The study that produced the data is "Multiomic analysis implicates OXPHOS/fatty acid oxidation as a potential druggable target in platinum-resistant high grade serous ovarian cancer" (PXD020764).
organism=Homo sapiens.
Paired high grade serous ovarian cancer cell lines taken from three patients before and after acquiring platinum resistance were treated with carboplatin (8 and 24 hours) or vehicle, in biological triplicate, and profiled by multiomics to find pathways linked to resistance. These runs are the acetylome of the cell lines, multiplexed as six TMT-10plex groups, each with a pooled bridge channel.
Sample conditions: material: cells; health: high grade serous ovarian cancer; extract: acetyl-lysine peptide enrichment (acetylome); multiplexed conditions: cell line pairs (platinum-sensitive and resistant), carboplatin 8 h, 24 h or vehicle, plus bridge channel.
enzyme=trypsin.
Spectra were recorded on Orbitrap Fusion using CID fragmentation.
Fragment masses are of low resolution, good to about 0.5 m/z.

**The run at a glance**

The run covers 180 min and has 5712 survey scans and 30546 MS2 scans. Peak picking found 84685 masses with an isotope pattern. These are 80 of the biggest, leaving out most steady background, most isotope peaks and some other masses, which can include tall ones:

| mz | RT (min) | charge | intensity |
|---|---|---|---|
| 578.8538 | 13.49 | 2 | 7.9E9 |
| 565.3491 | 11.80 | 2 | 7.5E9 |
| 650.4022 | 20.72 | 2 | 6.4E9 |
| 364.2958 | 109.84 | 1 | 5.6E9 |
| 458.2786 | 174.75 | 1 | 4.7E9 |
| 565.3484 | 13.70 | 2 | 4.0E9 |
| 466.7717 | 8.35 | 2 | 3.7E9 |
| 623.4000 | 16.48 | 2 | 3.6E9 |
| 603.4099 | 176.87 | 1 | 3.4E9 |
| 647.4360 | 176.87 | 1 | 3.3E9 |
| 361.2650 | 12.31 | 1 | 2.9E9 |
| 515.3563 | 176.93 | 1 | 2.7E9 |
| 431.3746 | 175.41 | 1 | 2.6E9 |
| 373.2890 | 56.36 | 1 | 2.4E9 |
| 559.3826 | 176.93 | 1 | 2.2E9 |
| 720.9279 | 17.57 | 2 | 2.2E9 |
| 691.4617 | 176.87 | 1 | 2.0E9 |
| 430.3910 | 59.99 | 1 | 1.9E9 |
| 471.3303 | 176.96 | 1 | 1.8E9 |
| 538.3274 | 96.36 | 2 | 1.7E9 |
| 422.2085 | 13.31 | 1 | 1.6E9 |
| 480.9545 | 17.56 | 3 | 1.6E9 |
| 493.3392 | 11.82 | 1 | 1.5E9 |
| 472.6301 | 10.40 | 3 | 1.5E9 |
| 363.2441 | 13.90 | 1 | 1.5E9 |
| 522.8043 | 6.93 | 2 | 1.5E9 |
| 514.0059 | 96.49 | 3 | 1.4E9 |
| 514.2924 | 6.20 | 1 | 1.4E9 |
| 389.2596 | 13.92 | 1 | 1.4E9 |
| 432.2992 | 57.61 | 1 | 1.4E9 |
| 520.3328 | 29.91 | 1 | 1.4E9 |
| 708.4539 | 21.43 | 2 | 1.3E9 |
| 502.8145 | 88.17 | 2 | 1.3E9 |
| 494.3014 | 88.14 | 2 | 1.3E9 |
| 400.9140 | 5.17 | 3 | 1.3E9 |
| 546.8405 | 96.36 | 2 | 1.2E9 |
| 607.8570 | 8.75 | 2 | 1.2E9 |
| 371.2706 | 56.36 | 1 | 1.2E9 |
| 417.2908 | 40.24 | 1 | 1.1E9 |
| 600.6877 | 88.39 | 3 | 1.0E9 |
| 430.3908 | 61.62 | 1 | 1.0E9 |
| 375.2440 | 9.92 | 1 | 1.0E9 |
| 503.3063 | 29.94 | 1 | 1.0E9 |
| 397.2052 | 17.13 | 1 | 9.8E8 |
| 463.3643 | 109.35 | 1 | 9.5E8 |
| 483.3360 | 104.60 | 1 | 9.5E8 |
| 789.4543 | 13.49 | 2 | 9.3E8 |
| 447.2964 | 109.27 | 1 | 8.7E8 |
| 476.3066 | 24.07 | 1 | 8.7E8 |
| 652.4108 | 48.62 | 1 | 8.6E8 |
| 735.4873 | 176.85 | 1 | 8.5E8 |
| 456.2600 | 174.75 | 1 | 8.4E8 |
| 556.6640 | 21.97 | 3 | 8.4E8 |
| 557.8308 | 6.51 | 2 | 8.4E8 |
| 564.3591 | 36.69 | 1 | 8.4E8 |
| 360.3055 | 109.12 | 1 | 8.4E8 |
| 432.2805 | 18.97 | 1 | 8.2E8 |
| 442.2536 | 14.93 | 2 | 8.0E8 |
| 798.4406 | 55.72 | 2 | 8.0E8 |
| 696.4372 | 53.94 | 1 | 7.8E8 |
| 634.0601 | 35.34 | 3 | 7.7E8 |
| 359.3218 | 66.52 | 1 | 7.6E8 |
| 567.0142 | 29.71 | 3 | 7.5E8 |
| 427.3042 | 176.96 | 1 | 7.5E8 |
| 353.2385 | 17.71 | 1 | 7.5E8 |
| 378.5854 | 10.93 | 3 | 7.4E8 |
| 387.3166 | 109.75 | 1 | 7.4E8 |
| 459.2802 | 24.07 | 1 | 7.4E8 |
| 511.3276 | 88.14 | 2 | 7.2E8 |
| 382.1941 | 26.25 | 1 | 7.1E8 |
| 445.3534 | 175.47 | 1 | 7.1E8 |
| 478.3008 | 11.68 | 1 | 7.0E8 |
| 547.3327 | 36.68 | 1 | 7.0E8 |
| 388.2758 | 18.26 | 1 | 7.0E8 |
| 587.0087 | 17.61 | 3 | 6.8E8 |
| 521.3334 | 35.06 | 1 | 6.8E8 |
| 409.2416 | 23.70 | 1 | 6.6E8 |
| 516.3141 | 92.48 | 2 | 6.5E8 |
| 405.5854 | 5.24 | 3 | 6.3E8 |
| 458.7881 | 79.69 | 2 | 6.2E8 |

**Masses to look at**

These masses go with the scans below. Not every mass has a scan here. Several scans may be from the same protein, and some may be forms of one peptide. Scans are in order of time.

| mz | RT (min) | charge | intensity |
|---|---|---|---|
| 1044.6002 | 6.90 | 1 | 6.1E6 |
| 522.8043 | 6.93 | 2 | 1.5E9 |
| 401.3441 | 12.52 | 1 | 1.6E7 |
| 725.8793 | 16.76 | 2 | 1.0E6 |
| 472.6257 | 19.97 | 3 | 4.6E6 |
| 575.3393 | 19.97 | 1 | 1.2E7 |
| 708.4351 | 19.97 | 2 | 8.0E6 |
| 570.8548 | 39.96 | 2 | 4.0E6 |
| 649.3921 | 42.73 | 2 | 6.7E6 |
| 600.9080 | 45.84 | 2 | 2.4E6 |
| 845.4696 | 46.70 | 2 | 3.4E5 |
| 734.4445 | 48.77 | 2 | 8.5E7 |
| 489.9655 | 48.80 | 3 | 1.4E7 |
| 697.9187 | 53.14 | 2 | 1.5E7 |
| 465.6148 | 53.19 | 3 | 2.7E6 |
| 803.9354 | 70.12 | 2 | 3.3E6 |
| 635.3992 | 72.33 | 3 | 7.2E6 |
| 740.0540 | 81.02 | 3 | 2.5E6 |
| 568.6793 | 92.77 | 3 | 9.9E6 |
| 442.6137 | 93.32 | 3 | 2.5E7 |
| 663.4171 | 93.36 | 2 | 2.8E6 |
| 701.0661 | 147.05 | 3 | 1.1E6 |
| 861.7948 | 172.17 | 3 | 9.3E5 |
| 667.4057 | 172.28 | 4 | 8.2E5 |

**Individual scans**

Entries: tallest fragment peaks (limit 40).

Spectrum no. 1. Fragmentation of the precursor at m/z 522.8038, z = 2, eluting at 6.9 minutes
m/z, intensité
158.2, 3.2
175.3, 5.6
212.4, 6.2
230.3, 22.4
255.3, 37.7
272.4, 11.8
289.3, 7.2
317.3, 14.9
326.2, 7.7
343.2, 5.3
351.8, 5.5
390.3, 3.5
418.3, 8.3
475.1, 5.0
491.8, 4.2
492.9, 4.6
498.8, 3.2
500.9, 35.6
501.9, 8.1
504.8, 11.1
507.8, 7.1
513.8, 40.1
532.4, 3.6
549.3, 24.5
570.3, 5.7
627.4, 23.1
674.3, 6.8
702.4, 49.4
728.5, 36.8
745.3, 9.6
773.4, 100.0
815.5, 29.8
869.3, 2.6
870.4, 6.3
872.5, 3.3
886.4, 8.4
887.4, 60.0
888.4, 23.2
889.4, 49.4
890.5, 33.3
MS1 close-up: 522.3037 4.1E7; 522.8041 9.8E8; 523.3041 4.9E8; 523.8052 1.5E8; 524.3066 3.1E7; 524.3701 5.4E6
Peaks accounted for: 175.3 y(1) +R, 272.4 y(2) +P, 343.2 y(3) +A, 570.3 y(5) +GK(+42.01), 627.4 y(6) +G, 728.5 y(7) +T, 317.3 b(1) +(+229.16)-S, 418.3 b(2) +T, 532.4 b(4) +GG, 702.4 b(5) +K(+42.01), 773.4 b(6) +A, 870.4 b(7) +P, 158.2 y(1)-NH3, 326.2 y(3)-NH3, 289.3 a(1), 390.3 a(2), 513.8 precursor-H2O^2+
Candidate: (+229.16)-STGGK(+42.01)APR (confidence 99%)
Protein: Histone H3.1 (H3C1, P68431) (or a close relative)

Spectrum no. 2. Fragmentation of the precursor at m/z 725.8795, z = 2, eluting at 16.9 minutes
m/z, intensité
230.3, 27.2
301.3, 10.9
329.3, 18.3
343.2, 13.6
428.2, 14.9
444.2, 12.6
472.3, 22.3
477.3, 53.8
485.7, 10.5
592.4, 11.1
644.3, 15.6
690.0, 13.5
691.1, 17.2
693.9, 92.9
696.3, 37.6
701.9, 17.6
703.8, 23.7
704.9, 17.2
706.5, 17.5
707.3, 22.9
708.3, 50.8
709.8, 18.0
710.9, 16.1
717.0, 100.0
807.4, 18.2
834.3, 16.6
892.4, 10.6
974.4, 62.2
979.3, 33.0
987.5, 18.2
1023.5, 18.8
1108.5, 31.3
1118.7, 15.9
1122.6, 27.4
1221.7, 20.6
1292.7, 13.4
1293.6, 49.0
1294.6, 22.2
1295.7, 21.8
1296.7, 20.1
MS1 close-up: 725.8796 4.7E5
Peaks accounted for: 691.1 y(6), 892.4 y(8) +SN, 979.3 y(9) +S, 1108.5 y(10) +E, 343.2 b(1) +(+229.16)-L, 472.3 b(2) +E, 987.5 b(7), 1118.7 b(8) +M, 444.2 a(2), 717.0 precursor-H2O^2+
Candidate: (+229.16)-LESSNGK(+42.01)MASR (confidence 99%)
Protein: Putative RNA-binding protein Luc7-like 1 (LUC7L, Q9NQ29)

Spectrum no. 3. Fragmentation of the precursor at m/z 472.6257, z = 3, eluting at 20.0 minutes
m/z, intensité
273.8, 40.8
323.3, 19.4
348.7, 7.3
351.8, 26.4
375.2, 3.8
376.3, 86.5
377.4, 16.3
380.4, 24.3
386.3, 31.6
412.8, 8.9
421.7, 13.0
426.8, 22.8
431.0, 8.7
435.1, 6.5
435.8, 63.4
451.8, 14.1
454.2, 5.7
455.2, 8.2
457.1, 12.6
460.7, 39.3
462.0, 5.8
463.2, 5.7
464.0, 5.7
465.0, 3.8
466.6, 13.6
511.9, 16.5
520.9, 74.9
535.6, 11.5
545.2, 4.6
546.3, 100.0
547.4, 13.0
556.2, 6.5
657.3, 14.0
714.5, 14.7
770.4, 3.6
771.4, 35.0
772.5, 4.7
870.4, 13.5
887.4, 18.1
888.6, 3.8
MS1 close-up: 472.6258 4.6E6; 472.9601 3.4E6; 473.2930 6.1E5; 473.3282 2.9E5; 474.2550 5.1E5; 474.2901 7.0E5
Peaks accounted for: 376.3 y(1) +K(+229.16), 546.3 y(2) +K(+42.01), 273.8 y(2)^2+, 323.3 y(3)^2+ +V, 351.8 y(4)^2+ +G, 380.4 y(5)^2+ +G, 431.0 y(6)^2+ +T, 556.2 b(4), 657.3 b(5) +T, 714.5 b(6) +G, 771.4 b(7) +G, 386.3 b(7)^2+, 870.4 b(8) +V, 435.8 b(8)^2+, 520.9 b(9)^2+ +K(+42.01), 348.7 b(6)-H2O^2+, 426.8 b(8)-H2O^2+, 511.9 b(9)-H2O^2+, 377.4 y(1) isotope, 547.4 y(2) isotope, 772.5 b(7) isotope
Candidate: (+229.16)-SAPATGGVK(+42.01)K(+229.16) (confidence 99%)
Protein: Histone H3.1 (H3C1, P68431) (or a close relative)

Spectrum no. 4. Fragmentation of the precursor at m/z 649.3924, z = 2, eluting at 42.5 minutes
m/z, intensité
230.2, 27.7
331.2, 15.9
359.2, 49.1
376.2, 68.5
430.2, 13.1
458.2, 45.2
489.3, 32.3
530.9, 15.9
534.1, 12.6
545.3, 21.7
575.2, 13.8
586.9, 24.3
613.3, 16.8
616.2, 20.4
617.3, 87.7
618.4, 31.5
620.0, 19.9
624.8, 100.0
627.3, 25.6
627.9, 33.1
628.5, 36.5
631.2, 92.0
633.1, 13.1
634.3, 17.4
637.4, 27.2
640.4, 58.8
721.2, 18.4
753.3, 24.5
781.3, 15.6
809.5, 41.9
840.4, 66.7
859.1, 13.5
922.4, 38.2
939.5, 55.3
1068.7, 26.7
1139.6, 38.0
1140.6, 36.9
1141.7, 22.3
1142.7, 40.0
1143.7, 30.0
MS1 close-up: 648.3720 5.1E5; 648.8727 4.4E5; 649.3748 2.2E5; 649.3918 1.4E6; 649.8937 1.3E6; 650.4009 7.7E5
Peaks accounted for: 376.2 y(1) +K(+229.16), 489.3 y(2) +I, 753.3 y(4) +TY, 840.4 y(5) +S, 939.5 y(6) +V, 359.2 b(1) +(+229.16)-E, 458.2 b(2) +V, 545.3 b(3) +S, 809.5 b(5) +TY, 922.4 b(6) +I, 634.3 y(3)-H2O, 331.2 a(1), 430.2 a(2), 781.3 a(5), 640.4 precursor-H2O^2+
Candidate: (+229.16)-EVSTYIK(+229.16) (confidence 95%)
Protein: Elongation factor 1-alpha 1 (EEF1A1, P68104) (or a close relative)

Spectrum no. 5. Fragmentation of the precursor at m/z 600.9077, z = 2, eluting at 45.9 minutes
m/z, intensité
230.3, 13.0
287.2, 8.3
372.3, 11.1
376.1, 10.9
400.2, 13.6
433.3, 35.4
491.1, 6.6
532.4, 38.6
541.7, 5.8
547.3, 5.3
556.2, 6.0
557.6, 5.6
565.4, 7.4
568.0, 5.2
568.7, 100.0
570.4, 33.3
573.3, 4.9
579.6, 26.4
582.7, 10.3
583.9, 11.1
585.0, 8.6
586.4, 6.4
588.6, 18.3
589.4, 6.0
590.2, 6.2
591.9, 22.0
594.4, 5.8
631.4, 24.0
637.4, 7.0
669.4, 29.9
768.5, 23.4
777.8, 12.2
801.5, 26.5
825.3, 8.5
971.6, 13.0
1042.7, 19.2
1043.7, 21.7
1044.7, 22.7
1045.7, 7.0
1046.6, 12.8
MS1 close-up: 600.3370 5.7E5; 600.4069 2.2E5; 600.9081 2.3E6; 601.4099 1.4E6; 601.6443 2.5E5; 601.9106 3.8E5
Peaks accounted for: 376.1 y(1) +K(+229.16), 433.3 y(2) +G, 532.4 y(3) +V, 631.4 y(4) +V, 801.5 y(5) +K(+42.01), 287.2 b(1) +(+229.16)-G, 400.2 b(2) +I, 570.4 b(3) +K(+42.01), 669.4 b(4) +V, 768.5 b(5) +V, 372.3 a(2), 591.9 precursor-H2O^2+
Candidate: (+229.16)-GIK(+42.01)VVGK(+229.16) (confidence 99%)
Protein: ATP-dependent RNA helicase DDX24 (DDX24, Q9GZR7)

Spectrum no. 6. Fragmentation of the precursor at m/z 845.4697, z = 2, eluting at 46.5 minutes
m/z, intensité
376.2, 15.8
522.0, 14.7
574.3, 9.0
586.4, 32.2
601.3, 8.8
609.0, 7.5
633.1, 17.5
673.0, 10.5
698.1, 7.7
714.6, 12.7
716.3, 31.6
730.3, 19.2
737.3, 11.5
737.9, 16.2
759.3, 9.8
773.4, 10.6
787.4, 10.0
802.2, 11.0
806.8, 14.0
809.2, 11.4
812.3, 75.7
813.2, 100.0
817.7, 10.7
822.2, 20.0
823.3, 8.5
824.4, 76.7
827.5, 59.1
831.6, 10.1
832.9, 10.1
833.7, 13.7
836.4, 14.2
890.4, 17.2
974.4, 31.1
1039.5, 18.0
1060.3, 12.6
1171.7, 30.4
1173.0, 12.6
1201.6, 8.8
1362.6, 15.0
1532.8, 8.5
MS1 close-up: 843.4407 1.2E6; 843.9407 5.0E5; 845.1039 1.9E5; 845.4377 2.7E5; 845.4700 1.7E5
Peaks accounted for: 376.2 y(1) +K(+229.16), 716.3 y(4) +GK(+42.01)L, 831.6 y(5) +D, 601.3 b(3) +(+229.16)-LEE, 730.3 b(4) +E, 974.4 b(6) +ED, 1201.6 b(8) +GK(+42.01), 698.1 y(4)-H2O, 836.4 precursor-H2O^2+
Candidate: (+229.16)-LEEEEDGK(+42.01)LK(+229.16) (confidence 99%)
Protein: DNA topoisomerase 1 (TOP1, P11387)

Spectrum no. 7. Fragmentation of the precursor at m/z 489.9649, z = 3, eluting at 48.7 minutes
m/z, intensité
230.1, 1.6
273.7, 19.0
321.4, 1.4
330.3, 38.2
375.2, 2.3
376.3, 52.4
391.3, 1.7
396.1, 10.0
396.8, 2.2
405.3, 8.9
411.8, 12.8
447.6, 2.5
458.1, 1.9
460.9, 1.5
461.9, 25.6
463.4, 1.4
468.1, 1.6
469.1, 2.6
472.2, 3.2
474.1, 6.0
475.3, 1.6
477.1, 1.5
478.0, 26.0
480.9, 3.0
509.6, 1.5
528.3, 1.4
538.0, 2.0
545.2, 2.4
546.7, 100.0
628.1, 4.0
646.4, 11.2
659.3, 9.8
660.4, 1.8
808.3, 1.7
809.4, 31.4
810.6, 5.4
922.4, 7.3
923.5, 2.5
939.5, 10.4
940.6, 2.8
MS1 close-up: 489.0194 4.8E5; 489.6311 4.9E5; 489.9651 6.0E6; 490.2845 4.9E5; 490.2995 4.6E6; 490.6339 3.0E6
Compared with scan 4, this peptide measures about 170.10 Da heavier. The peaks in common include scan 4's b(3), b(5), b(6) and y(1). Shifted by that mass: that scan's y(2) to 659.3 (y(3) here).
Peaks accounted for: 376.3 y(1) +K(+229.16), 273.7 y(2)^2+ +K(+42.01), 659.3 y(3) +I, 330.3 y(3)^2+, 411.8 y(4)^2+ +Y, 545.2 b(3) +(+229.16)-EVS, 646.4 b(4) +T, 809.4 b(5) +Y, 405.3 b(5)^2+, 922.4 b(6) +I, 461.9 b(6)^2+, 396.1 b(5)-H2O^2+, 660.4 y(3) isotope, 810.6 b(5) isotope
Candidate: (+229.16)-EVSTYIK(+42.01)K(+229.16) (confidence 99%)
Protein: Elongation factor 1-alpha 1 (EEF1A1, P68104) (or a close relative)

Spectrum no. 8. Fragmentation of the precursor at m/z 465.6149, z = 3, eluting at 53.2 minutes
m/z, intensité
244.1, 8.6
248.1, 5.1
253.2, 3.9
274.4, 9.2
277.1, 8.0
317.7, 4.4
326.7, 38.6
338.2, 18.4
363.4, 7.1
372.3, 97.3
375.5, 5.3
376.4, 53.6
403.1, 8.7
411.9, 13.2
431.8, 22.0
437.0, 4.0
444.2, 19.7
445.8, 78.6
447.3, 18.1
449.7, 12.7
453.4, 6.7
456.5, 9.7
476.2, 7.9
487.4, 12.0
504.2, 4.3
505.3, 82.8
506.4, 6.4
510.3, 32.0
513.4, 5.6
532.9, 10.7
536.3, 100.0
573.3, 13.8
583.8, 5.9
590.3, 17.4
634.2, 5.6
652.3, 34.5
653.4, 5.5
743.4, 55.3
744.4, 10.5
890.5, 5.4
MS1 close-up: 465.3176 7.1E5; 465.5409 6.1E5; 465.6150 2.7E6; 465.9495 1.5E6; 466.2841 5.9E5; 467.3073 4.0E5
Peaks accounted for: 376.4 y(1) +K(+229.16), 505.3 y(2) +E, 253.2 y(2)^2+, 652.3 y(3) +F, 326.7 y(3)^2+, 411.9 y(4)^2+ +K(+42.01), 476.2 y(5)^2+ +E, 532.9 y(6)^2+ +I, 444.2 b(2) +(+229.16)-TI, 573.3 b(3) +E, 743.4 b(4) +K(+42.01), 372.3 b(4)^2+, 890.5 b(5) +F, 445.8 b(5)^2+, 510.3 b(6)^2+ +E, 506.4 y(2) isotope, 653.4 y(3) isotope, 744.4 b(4) isotope
Candidate: (+229.16)-TIEK(+42.01)FEK(+229.16) (confidence 99%)
Protein: Elongation factor 1-alpha 1 (EEF1A1, P68104) (or a close relative)

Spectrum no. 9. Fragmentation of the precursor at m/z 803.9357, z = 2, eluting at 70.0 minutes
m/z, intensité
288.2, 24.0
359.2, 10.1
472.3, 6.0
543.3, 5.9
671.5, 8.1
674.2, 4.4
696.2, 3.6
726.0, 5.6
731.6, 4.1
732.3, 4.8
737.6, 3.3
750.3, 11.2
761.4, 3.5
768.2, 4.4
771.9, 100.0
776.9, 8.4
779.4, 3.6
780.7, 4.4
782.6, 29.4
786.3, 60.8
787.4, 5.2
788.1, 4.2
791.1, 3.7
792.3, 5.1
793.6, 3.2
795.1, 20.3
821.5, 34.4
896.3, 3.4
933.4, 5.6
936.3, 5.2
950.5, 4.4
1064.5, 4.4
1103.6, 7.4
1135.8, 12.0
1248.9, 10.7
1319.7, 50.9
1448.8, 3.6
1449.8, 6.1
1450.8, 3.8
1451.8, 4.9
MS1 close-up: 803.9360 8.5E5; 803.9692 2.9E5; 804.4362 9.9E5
Peaks accounted for: 288.2 y(2) +LR, 821.5 y(6), 1064.5 y(8) +QD, 1135.8 y(9) +A, 1248.9 y(10) +I, 359.2 b(1) +(+229.16)-E, 472.3 b(2) +I, 543.3 b(3) +A, 671.5 b(4) +Q, 786.3 b(5) +D, 933.4 b(6) +F, 1103.6 b(7) +K(+42.01), 1319.7 b(9) +TD, 795.1 precursor-H2O^2+, 787.4 b(5) isotope
Candidate: (+229.16)-EIAQDFK(+42.01)TDLR (confidence 99%)
Protein: Histone H3.1 (H3C1, P68431) (or a close relative)

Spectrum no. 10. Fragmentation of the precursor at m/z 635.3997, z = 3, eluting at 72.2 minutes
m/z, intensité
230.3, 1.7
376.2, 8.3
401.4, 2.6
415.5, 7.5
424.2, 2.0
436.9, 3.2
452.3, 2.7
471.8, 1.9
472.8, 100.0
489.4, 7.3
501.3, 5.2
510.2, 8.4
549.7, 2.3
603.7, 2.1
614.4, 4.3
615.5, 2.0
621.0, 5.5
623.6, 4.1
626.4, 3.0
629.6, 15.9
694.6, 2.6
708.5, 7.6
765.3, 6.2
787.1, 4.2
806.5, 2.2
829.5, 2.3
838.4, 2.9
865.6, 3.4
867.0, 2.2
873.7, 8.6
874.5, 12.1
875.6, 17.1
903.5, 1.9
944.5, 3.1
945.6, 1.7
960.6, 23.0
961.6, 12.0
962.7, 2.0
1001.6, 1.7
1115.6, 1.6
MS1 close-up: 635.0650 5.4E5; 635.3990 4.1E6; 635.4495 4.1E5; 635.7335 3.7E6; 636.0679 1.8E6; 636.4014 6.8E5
Peaks accounted for: 376.2 y(1) +K(+229.16), 489.4 y(2) +L, 806.5 y(4) +K(+42.01)F, 903.5 y(5) +P, 452.3 y(5)^2+, 960.6 y(6) +G, 829.5 b(3) +(+229.16)-K(+229.16)LE, 415.5 b(3)^2+, 944.5 b(4) +D, 1001.6 b(5) +G, 501.3 b(5)^2+, 549.7 b(6)^2+ +P, 708.5 b(8)^2+ +K(+42.01)F, 765.3 b(9)^2+ +L, 510.2 b(9)^3+, 472.8 b(4)^2+ or b(8)^3+, 629.6 precursor-H2O^3+, 945.6 b(4) isotope, 961.6 y(6) isotope
Candidate: (+229.16)-K(+229.16)LEDGPK(+42.01)FLK(+229.16) (confidence 99%)
Protein: Elongation factor 1-alpha 1 (EEF1A1, P68104) (or a close relative)

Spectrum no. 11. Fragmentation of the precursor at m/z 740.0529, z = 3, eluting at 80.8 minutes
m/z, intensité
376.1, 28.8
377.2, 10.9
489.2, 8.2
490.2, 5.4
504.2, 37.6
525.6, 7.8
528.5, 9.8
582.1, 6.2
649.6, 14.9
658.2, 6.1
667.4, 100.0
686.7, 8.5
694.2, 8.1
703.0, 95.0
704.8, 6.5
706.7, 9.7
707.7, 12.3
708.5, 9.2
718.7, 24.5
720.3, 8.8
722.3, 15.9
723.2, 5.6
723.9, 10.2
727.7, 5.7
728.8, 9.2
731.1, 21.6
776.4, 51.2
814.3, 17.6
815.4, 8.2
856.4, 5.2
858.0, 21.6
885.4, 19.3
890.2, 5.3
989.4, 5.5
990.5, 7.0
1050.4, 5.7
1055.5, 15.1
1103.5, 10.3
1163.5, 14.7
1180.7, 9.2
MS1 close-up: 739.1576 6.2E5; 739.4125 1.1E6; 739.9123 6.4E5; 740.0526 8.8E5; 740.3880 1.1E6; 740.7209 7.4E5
Peaks accounted for: 376.1 y(1) +K(+229.16), 504.2 y(2) +Q, 814.3 y(4) +FY, 885.4 y(5) +A, 1055.5 y(6) +K(+42.01), 528.5 y(6)^2+, 1050.4 b(7), 525.6 b(7)^2+, 1163.5 b(8) +I, 582.1 b(8)^2+, 703.0 b(10)^2+ +K(+42.01)A, 776.4 b(11)^2+ +F, 858.0 b(12)^2+ +Y, 667.4 y(3) or b(9)^2+, 815.4 y(4) isotope
Candidate: (+229.16)-SEIDM(+15.99)NDIK(+42.01)AFYQK(+229.16) (confidence 99%)
Protein: Annexin A1 (ANXA1, P04083)

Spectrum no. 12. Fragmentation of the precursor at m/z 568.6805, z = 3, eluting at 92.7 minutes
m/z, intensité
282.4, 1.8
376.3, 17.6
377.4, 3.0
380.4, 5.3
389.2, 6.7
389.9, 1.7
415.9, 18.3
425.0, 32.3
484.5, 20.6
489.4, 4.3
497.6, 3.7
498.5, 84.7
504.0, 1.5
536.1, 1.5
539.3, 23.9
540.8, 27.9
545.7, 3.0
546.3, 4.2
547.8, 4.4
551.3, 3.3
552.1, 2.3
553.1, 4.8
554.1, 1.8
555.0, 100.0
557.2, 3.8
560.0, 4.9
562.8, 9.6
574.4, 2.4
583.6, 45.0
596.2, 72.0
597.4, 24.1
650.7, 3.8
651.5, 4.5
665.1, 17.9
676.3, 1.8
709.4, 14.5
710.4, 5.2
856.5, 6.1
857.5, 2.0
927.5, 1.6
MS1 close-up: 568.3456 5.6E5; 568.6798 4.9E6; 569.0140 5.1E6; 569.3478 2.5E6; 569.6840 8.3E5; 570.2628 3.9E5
Peaks accounted for: 376.3 y(1) +K(+229.16), 539.3 y(2) +Y, 596.2 y(3) +G, 709.4 y(4) +L, 856.5 y(5) +F, 927.5 y(6) +A, 389.2 b(5)^2+, 425.0 b(6)^2+ +A, 498.5 b(7)^2+ +F, 555.0 b(8)^2+ +L, 583.6 b(9)^2+ +G, 665.1 b(10)^2+ +Y, 415.9 b(6)-H2O^2+, 489.4 b(7)-H2O^2+, 574.4 b(9)-H2O^2+, 377.4 y(1) isotope, 597.4 y(3) isotope, 710.4 y(4) isotope, 857.5 y(5) isotope
Candidate: (+229.16)-PVHLTAFLGYK(+229.16) (confidence 99%)
Protein: Large ribosomal subunit protein uL3 (RPL3, P39023) (or a close relative)

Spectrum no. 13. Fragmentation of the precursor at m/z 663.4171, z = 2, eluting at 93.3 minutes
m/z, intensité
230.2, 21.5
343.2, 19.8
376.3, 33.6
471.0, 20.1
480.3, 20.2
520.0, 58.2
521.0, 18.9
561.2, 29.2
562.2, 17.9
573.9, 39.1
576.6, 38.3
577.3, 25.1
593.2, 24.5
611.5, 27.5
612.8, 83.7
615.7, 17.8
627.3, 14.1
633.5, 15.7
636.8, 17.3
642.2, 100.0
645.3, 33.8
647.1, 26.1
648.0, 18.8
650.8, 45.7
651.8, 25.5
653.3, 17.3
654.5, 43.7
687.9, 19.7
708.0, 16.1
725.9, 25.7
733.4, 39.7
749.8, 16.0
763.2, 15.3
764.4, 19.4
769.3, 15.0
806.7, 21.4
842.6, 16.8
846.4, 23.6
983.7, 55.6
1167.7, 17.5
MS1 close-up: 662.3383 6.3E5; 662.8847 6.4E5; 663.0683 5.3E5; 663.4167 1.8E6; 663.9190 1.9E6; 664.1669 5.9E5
Peaks accounted for: 733.4 y(6), 846.4 y(7) +L, 983.7 y(8) +H, 343.2 b(1) +(+229.16)-L, 480.3 b(2) +H, 593.2 b(3) +L, 520.0 b(7)^2+, 576.6 b(8)^2+ +I, 654.5 precursor-H2O^2+
Candidate: (+229.16)-LHLGFIQIR (confidence 99%)
Protein: Putative RNA-binding protein Luc7-like 1 (LUC7L, Q9NQ29)

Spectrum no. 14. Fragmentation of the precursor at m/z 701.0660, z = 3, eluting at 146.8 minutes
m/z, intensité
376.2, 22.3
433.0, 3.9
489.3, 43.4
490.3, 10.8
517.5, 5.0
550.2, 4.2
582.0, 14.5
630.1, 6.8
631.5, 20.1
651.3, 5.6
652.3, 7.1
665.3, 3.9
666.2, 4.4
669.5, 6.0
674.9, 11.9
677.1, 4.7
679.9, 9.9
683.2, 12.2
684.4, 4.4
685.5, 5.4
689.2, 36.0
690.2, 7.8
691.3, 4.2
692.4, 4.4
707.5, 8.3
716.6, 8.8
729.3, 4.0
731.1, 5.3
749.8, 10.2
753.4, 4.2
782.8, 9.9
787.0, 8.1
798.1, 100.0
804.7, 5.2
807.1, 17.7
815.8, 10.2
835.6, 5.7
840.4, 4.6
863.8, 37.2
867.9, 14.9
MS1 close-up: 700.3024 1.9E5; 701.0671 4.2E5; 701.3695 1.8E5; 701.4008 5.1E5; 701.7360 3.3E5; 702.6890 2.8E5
Against scan 4, this peptide measures about 803.41 Da heavier. Shared peaks include that scan's y(1), y(2), y(4) and y(5).
Peaks accounted for: 376.2 y(1) +K(+229.16), 489.3 y(2) +I, 652.3 y(3) +Y, 753.4 y(4) +T, 840.4 y(5) +S, 669.5 y(9)^2+, 651.3 b(3) +(+229.16)-YEE, 517.5 b(6)^2+ +IVK(+42.01), 582.0 b(7)^2+ +E, 631.5 b(8)^2+ +V, 674.9 b(9)^2+ +S, 807.1 b(11)^2+ +TY, 863.8 b(12)^2+ +I, 716.6 b(10)-H2O^2+, 798.1 b(11)-H2O^2+, 490.3 y(2) isotope
Candidate: (+229.16)-YEEIVK(+42.01)EVSTYIK(+229.16) (confidence 99%)
Protein: Elongation factor 1-alpha 1 (EEF1A1, P68104) (or a close relative)

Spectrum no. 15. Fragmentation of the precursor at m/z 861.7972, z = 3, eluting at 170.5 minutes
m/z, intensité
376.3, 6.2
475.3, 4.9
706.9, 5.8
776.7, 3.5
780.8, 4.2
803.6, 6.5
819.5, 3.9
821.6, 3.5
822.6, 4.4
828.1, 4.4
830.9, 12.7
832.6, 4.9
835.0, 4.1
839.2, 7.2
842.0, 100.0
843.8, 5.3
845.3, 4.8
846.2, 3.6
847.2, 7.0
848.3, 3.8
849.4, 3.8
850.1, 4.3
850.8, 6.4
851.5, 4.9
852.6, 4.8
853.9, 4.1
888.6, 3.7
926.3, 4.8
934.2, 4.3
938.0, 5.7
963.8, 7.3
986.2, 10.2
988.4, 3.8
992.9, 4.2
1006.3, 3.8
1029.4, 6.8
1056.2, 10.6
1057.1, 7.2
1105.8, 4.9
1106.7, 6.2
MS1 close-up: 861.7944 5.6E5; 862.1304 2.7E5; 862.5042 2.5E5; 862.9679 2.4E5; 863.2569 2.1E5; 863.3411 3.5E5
Peaks accounted for: nothing assigned
Candidate: unidentified

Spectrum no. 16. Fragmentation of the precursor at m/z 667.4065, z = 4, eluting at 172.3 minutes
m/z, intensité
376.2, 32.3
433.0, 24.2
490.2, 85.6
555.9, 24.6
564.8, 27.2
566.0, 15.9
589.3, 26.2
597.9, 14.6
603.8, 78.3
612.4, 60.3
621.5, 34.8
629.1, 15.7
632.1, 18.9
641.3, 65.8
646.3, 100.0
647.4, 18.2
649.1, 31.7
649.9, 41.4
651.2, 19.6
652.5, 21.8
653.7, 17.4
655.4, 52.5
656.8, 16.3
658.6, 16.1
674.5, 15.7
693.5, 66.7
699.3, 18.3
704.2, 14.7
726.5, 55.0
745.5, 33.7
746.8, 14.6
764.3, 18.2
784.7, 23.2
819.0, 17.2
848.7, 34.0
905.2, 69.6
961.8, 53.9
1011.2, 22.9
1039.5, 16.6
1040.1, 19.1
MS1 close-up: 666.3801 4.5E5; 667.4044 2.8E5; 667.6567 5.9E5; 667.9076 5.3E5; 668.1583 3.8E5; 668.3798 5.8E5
Peaks accounted for: 376.2 y(1) +K(+229.16), 490.2 y(2) +N, 589.3 y(3) +V, 646.3 y(4) +G, 745.5 y(5) +V, 564.8 b(8)^2+, 621.5 b(9)^2+ +L, 649.9 b(10)^2+ +G, 699.3 b(11)^2+ +V, 784.7 b(12)^2+ +K(+42.01), 848.7 b(13)^2+ +Q, 905.2 b(14)^2+ +L, 603.8 b(14)^3+, 961.8 b(15)^2+ +I, 1011.2 b(16)^2+ +V, 674.5 b(16)^3+, 1040.1 b(17)^2+ +G, 693.5 b(17)^3+, 726.5 b(18)^3+ +V, 647.4 y(4) isotope
Candidate: (+229.16)-EHALLAYTLGVK(+42.01)QLIVGVNK(+229.16) (confidence 99%)
Protein: Elongation factor 1-alpha 1 (EEF1A1, P68104) (or a close relative)

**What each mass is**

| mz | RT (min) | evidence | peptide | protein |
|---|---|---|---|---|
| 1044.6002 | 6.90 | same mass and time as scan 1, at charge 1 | (+229.16)-STGGK(+42.01)APR | H3C1 (or a close relative) |
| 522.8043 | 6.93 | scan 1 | (+229.16)-STGGK(+42.01)APR | H3C1 (or a close relative) |
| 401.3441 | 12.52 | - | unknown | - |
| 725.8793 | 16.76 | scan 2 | (+229.16)-LESSNGK(+42.01)MASR | LUC7L |
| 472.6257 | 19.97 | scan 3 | (+229.16)-SAPATGGVK(+42.01)K(+229.16) | H3C1 (or a close relative) |
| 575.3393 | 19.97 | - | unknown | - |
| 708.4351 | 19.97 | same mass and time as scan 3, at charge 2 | (+229.16)-SAPATGGVK(+42.01)K(+229.16) | H3C1 (or a close relative) |
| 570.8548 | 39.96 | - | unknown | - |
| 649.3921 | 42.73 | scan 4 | (+229.16)-EVSTYIK(+229.16) | EEF1A1 (or a close relative) |
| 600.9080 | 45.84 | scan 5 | (+229.16)-GIK(+42.01)VVGK(+229.16) | DDX24 |
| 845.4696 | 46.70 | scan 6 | (+229.16)-LEEEEDGK(+42.01)LK(+229.16) | TOP1 |
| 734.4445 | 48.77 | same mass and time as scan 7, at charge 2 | (+229.16)-EVSTYIK(+42.01)K(+229.16) | EEF1A1 (or a close relative) |
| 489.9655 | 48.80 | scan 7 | (+229.16)-EVSTYIK(+42.01)K(+229.16) | EEF1A1 (or a close relative) |
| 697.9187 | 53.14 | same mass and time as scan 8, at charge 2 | (+229.16)-TIEK(+42.01)FEK(+229.16) | EEF1A1 (or a close relative) |
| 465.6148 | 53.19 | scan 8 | (+229.16)-TIEK(+42.01)FEK(+229.16) | EEF1A1 (or a close relative) |
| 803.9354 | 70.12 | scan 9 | (+229.16)-EIAQDFK(+42.01)TDLR | H3C1 (or a close relative) |
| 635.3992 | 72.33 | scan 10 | (+229.16)-K(+229.16)LEDGPK(+42.01)FLK(+229.16) | EEF1A1 (or a close relative) |
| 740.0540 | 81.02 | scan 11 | (+229.16)-SEIDM(+15.99)NDIK(+42.01)AFYQK(+229.16) | ANXA1 |
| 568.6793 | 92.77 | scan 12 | (+229.16)-PVHLTAFLGYK(+229.16) | RPL3 (or a close relative) |
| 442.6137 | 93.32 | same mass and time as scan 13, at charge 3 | (+229.16)-LHLGFIQIR | LUC7L |
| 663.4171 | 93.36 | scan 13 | (+229.16)-LHLGFIQIR | LUC7L |
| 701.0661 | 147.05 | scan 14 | (+229.16)-YEEIVK(+42.01)EVSTYIK(+229.16) | EEF1A1 (or a close relative) |
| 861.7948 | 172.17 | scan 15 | unknown | - |
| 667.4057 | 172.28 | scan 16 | (+229.16)-EHALLAYTLGVK(+42.01)QLIVGVNK(+229.16) | EEF1A1 (or a close relative) |

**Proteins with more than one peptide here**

- Scans 1, 3 and 9: 3 peptides of Histone H3.1 (H3C1, P68431). These scans cover residues 11-18, 29-38 and 74-84 of its 136 residues. Each could also come from a close relative.
- Scans 2 and 13: 2 peptides of Putative RNA-binding protein Luc7-like 1 (LUC7L, Q9NQ29). These scans cover residues 214-222 and 351-361 of its 371 residues.
- Scans 4, 7, 8, 10, 14 and 16: 6 peptides of Elongation factor 1-alpha 1 (EEF1A1, P68104). These scans cover residues 38-44, 135-154, 167-180 and 386-395 of its 462 residues. Each could also come from a close relative.